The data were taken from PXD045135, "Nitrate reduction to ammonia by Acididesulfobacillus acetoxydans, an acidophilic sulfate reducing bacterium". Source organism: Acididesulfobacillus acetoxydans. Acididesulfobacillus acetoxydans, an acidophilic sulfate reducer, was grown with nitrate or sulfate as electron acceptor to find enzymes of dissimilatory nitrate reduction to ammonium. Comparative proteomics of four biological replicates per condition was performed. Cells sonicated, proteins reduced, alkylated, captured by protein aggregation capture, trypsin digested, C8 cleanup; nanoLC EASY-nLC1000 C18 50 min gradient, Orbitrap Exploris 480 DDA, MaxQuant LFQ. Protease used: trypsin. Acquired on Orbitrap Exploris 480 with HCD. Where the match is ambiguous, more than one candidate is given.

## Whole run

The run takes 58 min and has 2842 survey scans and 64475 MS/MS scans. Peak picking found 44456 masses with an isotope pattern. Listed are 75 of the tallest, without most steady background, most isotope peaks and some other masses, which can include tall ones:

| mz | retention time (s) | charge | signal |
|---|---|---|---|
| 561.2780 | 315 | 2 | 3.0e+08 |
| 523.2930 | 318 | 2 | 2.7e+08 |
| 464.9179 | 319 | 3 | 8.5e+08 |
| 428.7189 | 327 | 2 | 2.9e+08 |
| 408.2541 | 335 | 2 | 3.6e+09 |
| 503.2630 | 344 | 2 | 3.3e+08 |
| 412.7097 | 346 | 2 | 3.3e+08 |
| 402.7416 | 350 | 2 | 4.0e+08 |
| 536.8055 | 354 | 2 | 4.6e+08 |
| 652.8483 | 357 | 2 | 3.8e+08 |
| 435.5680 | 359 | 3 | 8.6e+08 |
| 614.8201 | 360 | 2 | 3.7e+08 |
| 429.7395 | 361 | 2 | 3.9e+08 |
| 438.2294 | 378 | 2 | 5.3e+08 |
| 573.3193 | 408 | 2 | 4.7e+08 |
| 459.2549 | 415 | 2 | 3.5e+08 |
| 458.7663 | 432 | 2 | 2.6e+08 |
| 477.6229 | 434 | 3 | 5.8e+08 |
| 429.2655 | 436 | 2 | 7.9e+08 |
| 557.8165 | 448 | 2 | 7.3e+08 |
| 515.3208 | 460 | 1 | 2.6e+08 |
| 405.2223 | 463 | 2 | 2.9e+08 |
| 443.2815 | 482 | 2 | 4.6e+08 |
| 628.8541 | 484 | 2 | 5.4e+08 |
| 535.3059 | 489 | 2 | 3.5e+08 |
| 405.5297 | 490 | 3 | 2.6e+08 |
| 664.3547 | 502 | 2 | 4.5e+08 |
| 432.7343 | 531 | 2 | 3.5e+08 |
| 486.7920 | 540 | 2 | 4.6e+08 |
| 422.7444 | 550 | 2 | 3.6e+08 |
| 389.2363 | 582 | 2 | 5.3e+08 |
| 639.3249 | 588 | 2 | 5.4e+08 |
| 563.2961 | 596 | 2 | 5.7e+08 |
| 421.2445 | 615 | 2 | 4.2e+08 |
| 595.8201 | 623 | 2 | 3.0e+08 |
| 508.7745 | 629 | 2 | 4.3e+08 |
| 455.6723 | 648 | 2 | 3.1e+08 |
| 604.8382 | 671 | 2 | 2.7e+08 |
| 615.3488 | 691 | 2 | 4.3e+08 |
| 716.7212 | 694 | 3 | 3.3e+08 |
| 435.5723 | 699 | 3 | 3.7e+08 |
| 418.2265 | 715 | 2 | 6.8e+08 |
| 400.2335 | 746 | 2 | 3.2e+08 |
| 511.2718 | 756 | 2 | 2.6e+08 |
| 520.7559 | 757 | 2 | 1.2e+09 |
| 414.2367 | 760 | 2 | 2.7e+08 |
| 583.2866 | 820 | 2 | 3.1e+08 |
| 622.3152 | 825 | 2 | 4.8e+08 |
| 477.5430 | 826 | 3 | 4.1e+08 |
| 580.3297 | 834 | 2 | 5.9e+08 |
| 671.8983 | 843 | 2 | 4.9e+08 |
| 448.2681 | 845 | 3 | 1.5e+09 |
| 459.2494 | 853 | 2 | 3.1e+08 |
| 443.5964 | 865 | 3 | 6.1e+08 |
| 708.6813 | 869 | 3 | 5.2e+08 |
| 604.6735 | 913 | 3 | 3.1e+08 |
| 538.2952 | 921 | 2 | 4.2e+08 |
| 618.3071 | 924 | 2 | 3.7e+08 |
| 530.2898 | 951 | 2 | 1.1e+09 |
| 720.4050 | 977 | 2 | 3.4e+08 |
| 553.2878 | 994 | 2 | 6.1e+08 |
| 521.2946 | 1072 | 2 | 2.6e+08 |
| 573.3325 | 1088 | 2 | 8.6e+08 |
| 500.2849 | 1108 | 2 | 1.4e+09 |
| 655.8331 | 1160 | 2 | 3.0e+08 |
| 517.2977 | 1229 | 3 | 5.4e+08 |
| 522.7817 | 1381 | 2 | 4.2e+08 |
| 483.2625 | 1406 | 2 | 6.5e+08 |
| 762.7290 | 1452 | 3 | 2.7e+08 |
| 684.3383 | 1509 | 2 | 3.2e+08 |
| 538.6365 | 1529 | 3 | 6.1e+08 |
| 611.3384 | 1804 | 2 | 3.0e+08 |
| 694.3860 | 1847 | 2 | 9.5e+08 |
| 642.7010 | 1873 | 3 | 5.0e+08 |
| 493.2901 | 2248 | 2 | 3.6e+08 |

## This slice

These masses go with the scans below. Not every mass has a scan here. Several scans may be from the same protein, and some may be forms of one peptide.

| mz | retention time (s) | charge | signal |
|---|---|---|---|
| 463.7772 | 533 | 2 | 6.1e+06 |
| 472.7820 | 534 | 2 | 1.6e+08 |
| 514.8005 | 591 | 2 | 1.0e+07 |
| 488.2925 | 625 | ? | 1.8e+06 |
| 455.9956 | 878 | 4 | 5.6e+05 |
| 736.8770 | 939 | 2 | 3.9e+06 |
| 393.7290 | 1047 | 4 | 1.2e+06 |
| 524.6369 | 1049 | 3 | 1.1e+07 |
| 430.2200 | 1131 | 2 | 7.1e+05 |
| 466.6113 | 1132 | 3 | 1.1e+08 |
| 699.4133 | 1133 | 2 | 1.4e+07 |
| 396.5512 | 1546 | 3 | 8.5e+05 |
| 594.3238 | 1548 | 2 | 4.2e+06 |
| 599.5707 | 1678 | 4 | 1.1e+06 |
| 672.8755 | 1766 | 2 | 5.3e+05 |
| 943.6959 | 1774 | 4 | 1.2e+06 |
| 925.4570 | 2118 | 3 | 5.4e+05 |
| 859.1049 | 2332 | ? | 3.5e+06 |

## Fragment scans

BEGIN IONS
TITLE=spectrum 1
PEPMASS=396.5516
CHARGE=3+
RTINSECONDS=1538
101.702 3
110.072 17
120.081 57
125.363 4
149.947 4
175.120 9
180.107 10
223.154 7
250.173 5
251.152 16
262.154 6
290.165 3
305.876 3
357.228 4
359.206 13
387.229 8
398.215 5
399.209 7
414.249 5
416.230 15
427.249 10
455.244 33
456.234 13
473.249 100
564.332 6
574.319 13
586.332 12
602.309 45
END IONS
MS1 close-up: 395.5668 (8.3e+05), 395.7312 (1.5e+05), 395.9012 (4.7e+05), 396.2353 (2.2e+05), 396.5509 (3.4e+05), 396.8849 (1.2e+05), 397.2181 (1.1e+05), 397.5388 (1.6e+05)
Potential peptides:
1. HLGFFLGGPSR 99%
From: 4-hydroxybutyrate coenzyme A transferase (DEACI_1118, A0A8S0Y2A6)
Peak annotations: 110.07 (Imm-H), 120.08 (Imm-F), 175.12 (y1), 180.11 (y3^2), 223.15 (a2), 251.15 (b2), 262.15 (y2), 290.17 (b3-H2O), 359.21 (y3), 398.22 (y4-H2O), 416.23 (y4), 427.25 (a4), 455.24 (b4), 473.25 (y5), 574.32 (a5), 586.33 (y6), 602.31 (b5)

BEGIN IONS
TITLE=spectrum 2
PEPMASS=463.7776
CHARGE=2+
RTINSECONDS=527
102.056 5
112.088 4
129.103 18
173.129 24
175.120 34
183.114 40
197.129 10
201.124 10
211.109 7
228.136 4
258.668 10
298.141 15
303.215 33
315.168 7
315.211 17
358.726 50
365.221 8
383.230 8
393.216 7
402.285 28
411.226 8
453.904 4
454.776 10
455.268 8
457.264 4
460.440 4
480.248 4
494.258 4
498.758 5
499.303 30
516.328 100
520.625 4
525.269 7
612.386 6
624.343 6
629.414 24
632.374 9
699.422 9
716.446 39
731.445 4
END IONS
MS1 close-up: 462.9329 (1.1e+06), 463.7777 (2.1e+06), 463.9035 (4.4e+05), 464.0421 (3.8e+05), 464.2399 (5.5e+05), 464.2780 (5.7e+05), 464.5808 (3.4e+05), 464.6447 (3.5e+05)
Potential peptides:
1. (-18.01)-EVSLNVKR 75%
From: Small ribosomal subunit protein uS13 (rpsM, A0A8S0Y203), if the peptide is right
Peak annotations: 102.06 (Imm-E), 112.09 (Imm-R-NH3), 173.13 (int. SL-CO), 175.12 (y1), 183.11 (a2), 201.12 (int. SL), 211.11 (b2), 228.14 (int. LN), 258.67 (y4^2), 298.14 (b3), 303.22 (y2), 315.17 (int. SLN), 315.21 (y5^2), 358.73 (y6^2), 383.23 (a4), 393.22 (b4-H2O), 402.29 (y3), 411.23 (b4), 454.78 (p-H2O^2), 455.27 (p-NH3^2), 499.30 (y4-NH3), 516.33 (y4), 525.27 (b5), 612.39 (y5-NH3), 624.34 (b6), 629.41 (y5), 699.42 (y6-NH3), 716.45 (y6)

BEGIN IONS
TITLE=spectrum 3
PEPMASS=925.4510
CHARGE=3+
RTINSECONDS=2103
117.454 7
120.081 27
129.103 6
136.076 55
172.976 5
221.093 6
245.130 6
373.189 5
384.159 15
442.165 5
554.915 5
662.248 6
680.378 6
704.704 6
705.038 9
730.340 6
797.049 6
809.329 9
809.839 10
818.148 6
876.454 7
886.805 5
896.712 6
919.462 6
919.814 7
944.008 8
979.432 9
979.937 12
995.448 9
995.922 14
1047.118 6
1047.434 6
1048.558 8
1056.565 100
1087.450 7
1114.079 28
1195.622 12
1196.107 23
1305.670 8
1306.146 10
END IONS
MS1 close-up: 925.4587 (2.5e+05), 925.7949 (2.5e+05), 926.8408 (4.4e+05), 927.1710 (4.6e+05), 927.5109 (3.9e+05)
Potential peptides:
1. YGYYDPETVENVRHLGFFLGGPSR via the M+1 peak 35%
From: 4-hydroxybutyrate coenzyme A transferase (DEACI_1118, A0A8S0Y2A6), if the peptide is right
Peak annotations: 120.08 (Imm-F), 136.08 (Imm-Y), 221.09 (b2), 245.13 (y2-NH3), 384.16 (b3), 442.17 (int. YYD), 662.25 (b5), 919.46 (p-NH3^3), 1056.57 (y19^2), 1114.08 (y20^2), 1195.62 (y21^2), 1305.67 (y23^2)

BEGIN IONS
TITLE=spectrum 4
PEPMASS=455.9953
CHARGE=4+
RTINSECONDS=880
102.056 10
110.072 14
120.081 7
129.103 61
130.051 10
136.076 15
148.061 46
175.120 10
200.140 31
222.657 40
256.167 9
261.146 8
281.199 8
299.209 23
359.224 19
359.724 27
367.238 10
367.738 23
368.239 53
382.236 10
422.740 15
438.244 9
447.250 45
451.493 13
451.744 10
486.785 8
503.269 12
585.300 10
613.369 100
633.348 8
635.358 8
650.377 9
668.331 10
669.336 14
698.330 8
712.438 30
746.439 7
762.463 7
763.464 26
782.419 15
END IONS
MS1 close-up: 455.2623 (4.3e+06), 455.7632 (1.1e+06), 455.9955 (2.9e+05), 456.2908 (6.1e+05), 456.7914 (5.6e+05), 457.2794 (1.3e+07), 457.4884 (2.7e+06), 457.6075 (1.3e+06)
Potential peptides:
1. EAIDKEYKVEGDLRR 90%
From: Small ribosomal subunit protein uS13 (rpsM, A0A8S0Y203)
Peak annotations: 102.06 (a1), 136.08 (Imm-Y), 175.12 (y1), 222.66 (y3^2), 422.74 (y7^2), 451.49 (p-H2O^4), 451.74 (p-H2O^4 13C), 486.79 (y8^2), 503.27 (y12^3), 668.33 (b6-H2O)

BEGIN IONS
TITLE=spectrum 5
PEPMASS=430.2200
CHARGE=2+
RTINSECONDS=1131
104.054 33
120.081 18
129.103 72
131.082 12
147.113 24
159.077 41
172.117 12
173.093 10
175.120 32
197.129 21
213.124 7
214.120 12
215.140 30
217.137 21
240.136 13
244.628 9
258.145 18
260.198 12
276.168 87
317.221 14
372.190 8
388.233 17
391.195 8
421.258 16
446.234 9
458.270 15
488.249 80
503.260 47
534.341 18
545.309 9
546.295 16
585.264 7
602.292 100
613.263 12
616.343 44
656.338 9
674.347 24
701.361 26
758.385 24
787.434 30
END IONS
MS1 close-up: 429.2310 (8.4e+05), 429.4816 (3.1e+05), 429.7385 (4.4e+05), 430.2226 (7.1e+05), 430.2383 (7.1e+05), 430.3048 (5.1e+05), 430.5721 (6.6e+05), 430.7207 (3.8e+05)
Potential peptides:
1. TGVNPDTR 99%
From: Small ribosomal subunit protein uS13 (rpsM, A0A8S0Y203)
Peak annotations: 131.08 (a2), 159.08 (b2), 175.12 (y1), 214.12 (int. VN), 240.14 (b3-H2O), 244.63 (y4^2), 258.15 (b3), 276.17 (y2), 372.19 (b4), 391.20 (y3), 488.25 (y4), 585.26 (y5-NH3), 602.29 (y5), 701.36 (y6), 758.39 (y7)

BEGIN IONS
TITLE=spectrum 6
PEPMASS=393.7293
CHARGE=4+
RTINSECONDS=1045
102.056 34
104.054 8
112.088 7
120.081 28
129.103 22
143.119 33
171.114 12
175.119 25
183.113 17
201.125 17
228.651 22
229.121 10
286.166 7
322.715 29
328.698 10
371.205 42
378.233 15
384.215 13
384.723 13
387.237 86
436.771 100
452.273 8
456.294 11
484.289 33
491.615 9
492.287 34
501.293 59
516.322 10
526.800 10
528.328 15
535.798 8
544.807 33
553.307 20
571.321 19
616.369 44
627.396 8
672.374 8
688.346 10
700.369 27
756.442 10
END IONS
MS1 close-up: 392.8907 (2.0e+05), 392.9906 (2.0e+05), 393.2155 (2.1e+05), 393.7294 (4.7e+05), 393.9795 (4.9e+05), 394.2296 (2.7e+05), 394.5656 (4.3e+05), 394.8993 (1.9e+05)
Potential peptides:
1. VRDLSEVEVTRLR 99%
From: Small ribosomal subunit protein uS13 (rpsM, A0A8S0Y203)
Peak annotations: 102.06 (Imm-E), 112.09 (Imm-R-NH3), 175.12 (y1), 183.11 (int. LS-H2O), 201.13 (int. LS), 229.12 (int. DL), 286.17 (b5^2), 322.72 (y5^2), 371.21 (b3), 378.23 (y6-H2O^2), 387.24 (y6^2), 436.77 (y7^2), 456.29 (a4), 484.29 (b4), 491.62 (y12^3), 492.29 (y8-H2O^2), 501.29 (y8^2), 528.33 (y4-NH3), 535.80 (y9-H2O^2), 544.81 (y9^2), 553.31 (b5-H2O), 571.32 (b5), 627.40 (y5-NH3), 672.37 (a6), 700.37 (b6), 756.44 (y6-NH3)

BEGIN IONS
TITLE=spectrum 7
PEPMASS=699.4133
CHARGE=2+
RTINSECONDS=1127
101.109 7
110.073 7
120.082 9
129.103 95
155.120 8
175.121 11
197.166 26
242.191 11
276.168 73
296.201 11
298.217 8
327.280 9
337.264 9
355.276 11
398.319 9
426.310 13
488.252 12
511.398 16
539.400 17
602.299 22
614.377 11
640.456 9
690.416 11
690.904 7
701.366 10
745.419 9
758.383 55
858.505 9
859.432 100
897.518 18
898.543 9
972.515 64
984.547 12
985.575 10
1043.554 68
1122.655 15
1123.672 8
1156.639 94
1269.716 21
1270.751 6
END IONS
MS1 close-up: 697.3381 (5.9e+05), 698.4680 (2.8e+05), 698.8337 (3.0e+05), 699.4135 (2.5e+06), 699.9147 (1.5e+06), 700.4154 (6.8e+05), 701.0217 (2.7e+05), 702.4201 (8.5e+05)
Compared with scan 5, this peptide measures about 538.39 Da heavier. Shared peaks include that scan's y1, y2, y4, y5, y6 and y7.
Potential peptides:
1. KILALTGVNPDTR 99%
From: Small ribosomal subunit protein uS13 (rpsM, A0A8S0Y203)
Peak annotations: 101.11 (a1), 175.12 (y1), 242.19 (b2), 276.17 (y2), 298.22 (int. ILA), 327.28 (a3), 337.26 (b3-H2O), 355.28 (b3), 426.31 (b4), 488.25 (y4), 511.40 (a5), 539.40 (b5), 602.30 (y5), 690.42 (p-H2O^2), 690.90 (p-NH3^2), 701.37 (y6), 758.38 (y7), 859.43 (y8), 972.52 (y9), 1043.55 (y10), 1122.66 (b11), 1156.64 (y11), 1269.72 (y12)

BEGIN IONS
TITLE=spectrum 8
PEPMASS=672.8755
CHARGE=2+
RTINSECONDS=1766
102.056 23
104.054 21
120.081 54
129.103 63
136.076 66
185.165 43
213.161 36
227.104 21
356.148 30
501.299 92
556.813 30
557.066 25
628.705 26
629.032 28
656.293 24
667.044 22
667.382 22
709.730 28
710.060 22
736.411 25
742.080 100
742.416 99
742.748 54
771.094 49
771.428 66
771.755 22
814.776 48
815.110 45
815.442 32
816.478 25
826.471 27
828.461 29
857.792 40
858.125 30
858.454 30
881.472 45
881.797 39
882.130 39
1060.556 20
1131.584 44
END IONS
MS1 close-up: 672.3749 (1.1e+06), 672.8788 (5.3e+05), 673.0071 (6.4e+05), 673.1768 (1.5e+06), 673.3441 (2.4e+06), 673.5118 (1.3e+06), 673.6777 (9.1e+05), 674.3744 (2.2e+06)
Potential peptides: unknown

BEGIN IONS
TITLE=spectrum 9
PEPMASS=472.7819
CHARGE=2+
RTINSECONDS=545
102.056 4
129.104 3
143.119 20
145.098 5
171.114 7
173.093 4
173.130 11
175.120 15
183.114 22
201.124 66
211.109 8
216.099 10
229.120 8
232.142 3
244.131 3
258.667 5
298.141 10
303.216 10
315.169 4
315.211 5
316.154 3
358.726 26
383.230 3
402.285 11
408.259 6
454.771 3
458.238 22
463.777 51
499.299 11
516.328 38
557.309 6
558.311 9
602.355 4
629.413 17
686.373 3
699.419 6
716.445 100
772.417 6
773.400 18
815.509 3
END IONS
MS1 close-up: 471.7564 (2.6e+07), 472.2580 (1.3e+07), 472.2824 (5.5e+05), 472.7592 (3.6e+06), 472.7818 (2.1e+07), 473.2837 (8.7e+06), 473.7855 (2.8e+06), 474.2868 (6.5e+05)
Potential peptides:
1. EVSLNVKR 99%
From: Small ribosomal subunit protein uS13 (rpsM, A0A8S0Y203)
Peak annotations: 102.06 (a1), 175.12 (y1), 201.12 (a2), 211.11 (b2-H2O), 229.12 (b2), 258.67 (y4^2), 298.14 (b3-H2O), 303.22 (y2), 315.17 (int. SLN), 315.21 (y5^2), 316.15 (b3), 358.73 (y6^2), 402.29 (y3), 408.26 (y7^2), 463.78 (p-H2O^2), 499.30 (y4-NH3), 516.33 (y4), 629.41 (y5), 699.42 (y6-NH3), 716.45 (y6), 815.51 (y7)

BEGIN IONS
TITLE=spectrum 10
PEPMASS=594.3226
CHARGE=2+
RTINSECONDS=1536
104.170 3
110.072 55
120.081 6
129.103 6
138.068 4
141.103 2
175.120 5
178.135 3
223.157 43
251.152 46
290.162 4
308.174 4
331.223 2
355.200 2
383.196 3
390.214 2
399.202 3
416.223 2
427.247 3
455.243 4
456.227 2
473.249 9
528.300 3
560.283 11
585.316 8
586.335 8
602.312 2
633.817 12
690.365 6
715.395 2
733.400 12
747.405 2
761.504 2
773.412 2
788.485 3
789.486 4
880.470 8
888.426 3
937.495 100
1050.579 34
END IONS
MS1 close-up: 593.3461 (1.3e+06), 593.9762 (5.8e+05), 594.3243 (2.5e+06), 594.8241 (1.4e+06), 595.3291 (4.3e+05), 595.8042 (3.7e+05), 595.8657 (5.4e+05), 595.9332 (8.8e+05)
The same neutral mass as scan 1, at another charge and at about the same time. The peaks in common include that scan's b2, b4, b5, y1, y4, y5 and y6.
Potential peptides:
1. HLGFFLGGPSR 99%
From: 4-hydroxybutyrate coenzyme A transferase (DEACI_1118, A0A8S0Y2A6)
Peak annotations: 110.07 (Imm-H), 120.08 (Imm-F), 175.12 (y1), 223.16 (a2), 251.15 (b2), 290.16 (b3-H2O), 308.17 (b3), 399.20 (y4-NH3), 416.22 (y4), 427.25 (a4), 455.24 (b4), 456.23 (y5-NH3), 473.25 (y5), 585.32 (p-H2O^2), 586.34 (y6), 602.31 (b5), 715.40 (b6), 733.40 (y7), 880.47 (y8), 937.50 (y9), 1050.58 (y10)

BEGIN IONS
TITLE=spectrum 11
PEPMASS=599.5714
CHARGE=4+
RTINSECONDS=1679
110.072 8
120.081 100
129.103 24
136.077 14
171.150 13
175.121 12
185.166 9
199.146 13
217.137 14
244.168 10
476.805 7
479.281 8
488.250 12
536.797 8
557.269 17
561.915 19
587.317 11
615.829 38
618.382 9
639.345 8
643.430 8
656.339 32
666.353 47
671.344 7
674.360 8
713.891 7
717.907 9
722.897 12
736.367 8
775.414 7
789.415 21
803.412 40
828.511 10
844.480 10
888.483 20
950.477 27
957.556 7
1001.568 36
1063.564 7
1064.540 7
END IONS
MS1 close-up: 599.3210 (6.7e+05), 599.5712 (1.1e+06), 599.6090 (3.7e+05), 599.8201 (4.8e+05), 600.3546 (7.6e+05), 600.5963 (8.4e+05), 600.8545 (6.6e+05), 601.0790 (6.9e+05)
Potential peptides:
1. LRGDDVFFLTGTDENAQKIVR via the M+1 peak 99%
From: Methionine--tRNA ligase (metG, A0A8S0WVU4)
Peak annotations: 120.08 (Imm-F), 175.12 (y1), 479.28 (y8^2), 536.80 (y9^2), 557.27 (b5), 587.32 (y10^2), 615.83 (y11^2), 643.43 (y5), 656.34 (b6), 666.35 (y12^2), 713.89 (y13-H2O^2), 722.90 (y13^2), 775.41 (a7), 803.41 (b7), 828.51 (y7), 950.48 (b8), 957.56 (y8), 1063.56 (b9)

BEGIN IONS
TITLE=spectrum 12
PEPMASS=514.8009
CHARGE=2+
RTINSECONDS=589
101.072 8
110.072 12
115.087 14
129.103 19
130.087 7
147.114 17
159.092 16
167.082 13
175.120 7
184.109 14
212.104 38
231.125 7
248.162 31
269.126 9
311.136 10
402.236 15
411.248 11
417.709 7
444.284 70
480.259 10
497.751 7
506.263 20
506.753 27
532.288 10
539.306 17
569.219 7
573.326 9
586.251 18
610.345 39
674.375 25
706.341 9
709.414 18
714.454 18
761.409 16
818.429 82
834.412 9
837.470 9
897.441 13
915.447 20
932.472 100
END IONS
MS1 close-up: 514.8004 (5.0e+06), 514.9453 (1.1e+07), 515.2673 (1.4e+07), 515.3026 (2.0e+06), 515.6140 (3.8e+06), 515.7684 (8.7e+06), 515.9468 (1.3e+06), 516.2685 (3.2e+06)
Potential peptides:
1. WQALKPGTK 99%
From: Methionine--tRNA ligase (metG, A0A8S0WVU4)
Peak annotations: 101.07 (Imm-Q), 129.10 (y1-H2O), 130.09 (y1-NH3), 147.11 (y1), 159.09 (Imm-W), 248.16 (y2), 402.24 (y4), 610.35 (b5-NH3), 714.45 (y7)
Further peaks fit a co-eluting peptide: KHVDPEQVAQHVR, charge 3, m/z 514.95; its peaks: 175.12 (y1), 411.25 (y3), 480.26 (b4), 539.31 (y4), 709.41 (y6), 834.41 (b7), 837.47 (y7)

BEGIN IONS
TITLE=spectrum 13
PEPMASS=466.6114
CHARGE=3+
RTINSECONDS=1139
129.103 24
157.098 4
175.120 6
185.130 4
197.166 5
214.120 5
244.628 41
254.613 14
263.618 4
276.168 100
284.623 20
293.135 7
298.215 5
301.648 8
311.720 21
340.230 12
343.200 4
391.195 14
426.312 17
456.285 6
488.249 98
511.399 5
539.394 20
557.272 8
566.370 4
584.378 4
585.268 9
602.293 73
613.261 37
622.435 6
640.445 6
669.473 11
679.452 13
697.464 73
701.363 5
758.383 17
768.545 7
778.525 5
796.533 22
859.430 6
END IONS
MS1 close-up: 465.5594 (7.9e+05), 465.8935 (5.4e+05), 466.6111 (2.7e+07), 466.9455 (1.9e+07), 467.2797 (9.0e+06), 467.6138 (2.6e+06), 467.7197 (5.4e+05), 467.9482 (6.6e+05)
The same neutral mass as scan 7, in a different charge state and at about the same time. Recurring here: that scan's b5, y1, y2, y4, y5, y6, y7 and y8.
Potential peptides:
1. KILALTGVNPDTR 99%
From: Small ribosomal subunit protein uS13 (rpsM, A0A8S0Y203)
Peak annotations: 129.10 (int. GV-CO), 157.10 (int. GV), 175.12 (y1), 185.13 (int. LA), 214.12 (int. VN), 244.63 (y4^2), 276.17 (y2), 293.14 (y5-NH3^2), 298.22 (int. ILA), 301.65 (y5^2), 311.72 (b6-H2O^2), 340.23 (b7-H2O^2), 343.20 (int. ALTG), 391.20 (y3), 426.31 (b4), 488.25 (y4), 511.40 (a5), 539.39 (b5), 585.27 (y5-NH3), 602.29 (y5), 622.44 (b6-H2O), 640.45 (b6), 669.47 (a7), 679.45 (b7-H2O), 697.46 (b7), 701.36 (y6), 758.38 (y7), 778.53 (b8-H2O), 796.53 (b8), 859.43 (y8)

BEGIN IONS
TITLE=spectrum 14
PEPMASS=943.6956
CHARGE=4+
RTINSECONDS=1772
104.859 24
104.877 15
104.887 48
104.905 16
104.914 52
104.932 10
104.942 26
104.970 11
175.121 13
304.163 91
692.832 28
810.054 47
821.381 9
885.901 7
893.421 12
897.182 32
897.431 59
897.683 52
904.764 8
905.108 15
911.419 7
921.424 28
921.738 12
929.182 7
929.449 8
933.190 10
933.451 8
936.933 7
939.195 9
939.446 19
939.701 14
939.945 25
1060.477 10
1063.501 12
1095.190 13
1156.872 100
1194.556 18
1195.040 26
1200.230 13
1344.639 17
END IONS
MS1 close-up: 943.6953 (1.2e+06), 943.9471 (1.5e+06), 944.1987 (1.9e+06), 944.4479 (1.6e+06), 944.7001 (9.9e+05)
Potential peptides:
1. GEPLFPRVDMSDWVSREEAGEPARPAAGSGSGGDER 60%
From: Methionine--tRNA ligase (metG, A0A8S0WVU4), if the peptide is right
Peak annotations: 175.12 (y1), 304.16 (y2), 692.83 (y15^2), 810.05 (y24^3), 821.38 (y18^2), 885.90 (y19^2), 897.18 (y34^4), 897.43 (y34^4 13C), 897.68 (y34^4 13C2), 904.76 (b24^3), 939.20 (p-H2O^4), 939.45 (p-NH3^4), 939.70 (p-NH3^4 13C), 939.95 (p-NH3^4 13C2), 1060.48 (y12), 1156.87 (b34^3), 1194.56 (b21^2), 1344.64 (b12)

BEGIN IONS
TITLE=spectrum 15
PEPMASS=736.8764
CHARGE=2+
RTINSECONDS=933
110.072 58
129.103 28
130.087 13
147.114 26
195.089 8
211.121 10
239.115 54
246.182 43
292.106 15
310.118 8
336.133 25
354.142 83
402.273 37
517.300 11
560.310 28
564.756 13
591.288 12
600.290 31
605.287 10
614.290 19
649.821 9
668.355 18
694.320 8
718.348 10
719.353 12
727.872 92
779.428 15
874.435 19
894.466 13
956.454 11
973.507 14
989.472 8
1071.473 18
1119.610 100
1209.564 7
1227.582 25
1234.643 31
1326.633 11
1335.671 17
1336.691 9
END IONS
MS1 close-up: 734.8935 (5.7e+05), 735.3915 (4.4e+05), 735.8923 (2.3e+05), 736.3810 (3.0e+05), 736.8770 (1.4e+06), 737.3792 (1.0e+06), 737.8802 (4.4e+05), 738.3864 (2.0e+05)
Potential peptides:
1. HTDPKDYVDGVVK 99%
From: Methionine--tRNA ligase (metG, A0A8S0WVU4)
Peak annotations: 110.07 (Imm-H), 129.10 (y1-H2O), 130.09 (y1-NH3), 147.11 (y1), 211.12 (a2), 239.12 (b2), 246.18 (y2), 336.13 (b3-H2O), 354.14 (b3), 402.27 (y4), 517.30 (y5), 560.31 (y10^2), 564.76 (b10^2), 605.29 (b11-H2O^2), 614.29 (b11^2), 668.36 (y12^2), 694.32 (b6), 718.35 (int. PKDYVD), 727.87 (p-H2O^2), 779.43 (y7), 894.47 (y8), 956.45 (b8), 1071.47 (b9), 1119.61 (y10), 1209.56 (b11-H2O), 1227.58 (b11), 1234.64 (y11), 1326.63 (b12), 1335.67 (y12)

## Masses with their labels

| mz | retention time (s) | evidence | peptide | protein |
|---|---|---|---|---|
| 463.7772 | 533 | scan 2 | (-18.01)-EVSLNVKR (uncertain) | rpsM, if the peptide is right |
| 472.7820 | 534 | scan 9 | EVSLNVKR | rpsM |
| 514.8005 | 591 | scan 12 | WQALKPGTK | metG |
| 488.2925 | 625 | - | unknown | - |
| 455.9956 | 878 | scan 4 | EAIDKEYKVEGDLRR | rpsM |
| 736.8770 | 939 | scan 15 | HTDPKDYVDGVVK | metG |
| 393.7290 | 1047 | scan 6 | VRDLSEVEVTRLR | rpsM |
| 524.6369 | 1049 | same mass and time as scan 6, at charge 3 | VRDLSEVEVTRLR | rpsM |
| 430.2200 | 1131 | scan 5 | TGVNPDTR | rpsM |
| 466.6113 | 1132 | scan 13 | KILALTGVNPDTR | rpsM |
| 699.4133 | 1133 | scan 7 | KILALTGVNPDTR | rpsM |
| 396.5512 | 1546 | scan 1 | HLGFFLGGPSR | 4-hydroxybutyrate coenzyme A transferase (A0A8S0Y2A6) |
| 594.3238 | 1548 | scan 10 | HLGFFLGGPSR | 4-hydroxybutyrate coenzyme A transferase (A0A8S0Y2A6) |
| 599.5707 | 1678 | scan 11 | LRGDDVFFLTGTDENAQKIVR via the M+1 peak | metG |
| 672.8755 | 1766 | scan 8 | unknown | - |
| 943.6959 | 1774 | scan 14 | GEPLFPRVDMSDWVSREEAGEPARPAAGSGSGGDER (uncertain) | metG, if the peptide is right |
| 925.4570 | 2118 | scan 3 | YGYYDPETVENVRHLGFFLGGPSR via the M+1 peak (only a guess) | 4-hydroxybutyrate coenzyme A transferase (A0A8S0Y2A6), if the peptide is right |
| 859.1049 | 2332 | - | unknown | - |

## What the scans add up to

- Scans 4, 5, 6, 7, 9 and 13: 5 peptides of Small ribosomal subunit protein uS13 (rpsM, A0A8S0Y203). These scans cover residues 24-72 of its 115 residues. Scan 2 may belong here too.
- Scans 11, 12 and 15: 3 peptides of Methionine--tRNA ligase (metG, A0A8S0WVU4). These scans cover residues 67-87, 93-105 and 519-527 of its 709 residues. Scan 14 may belong here too.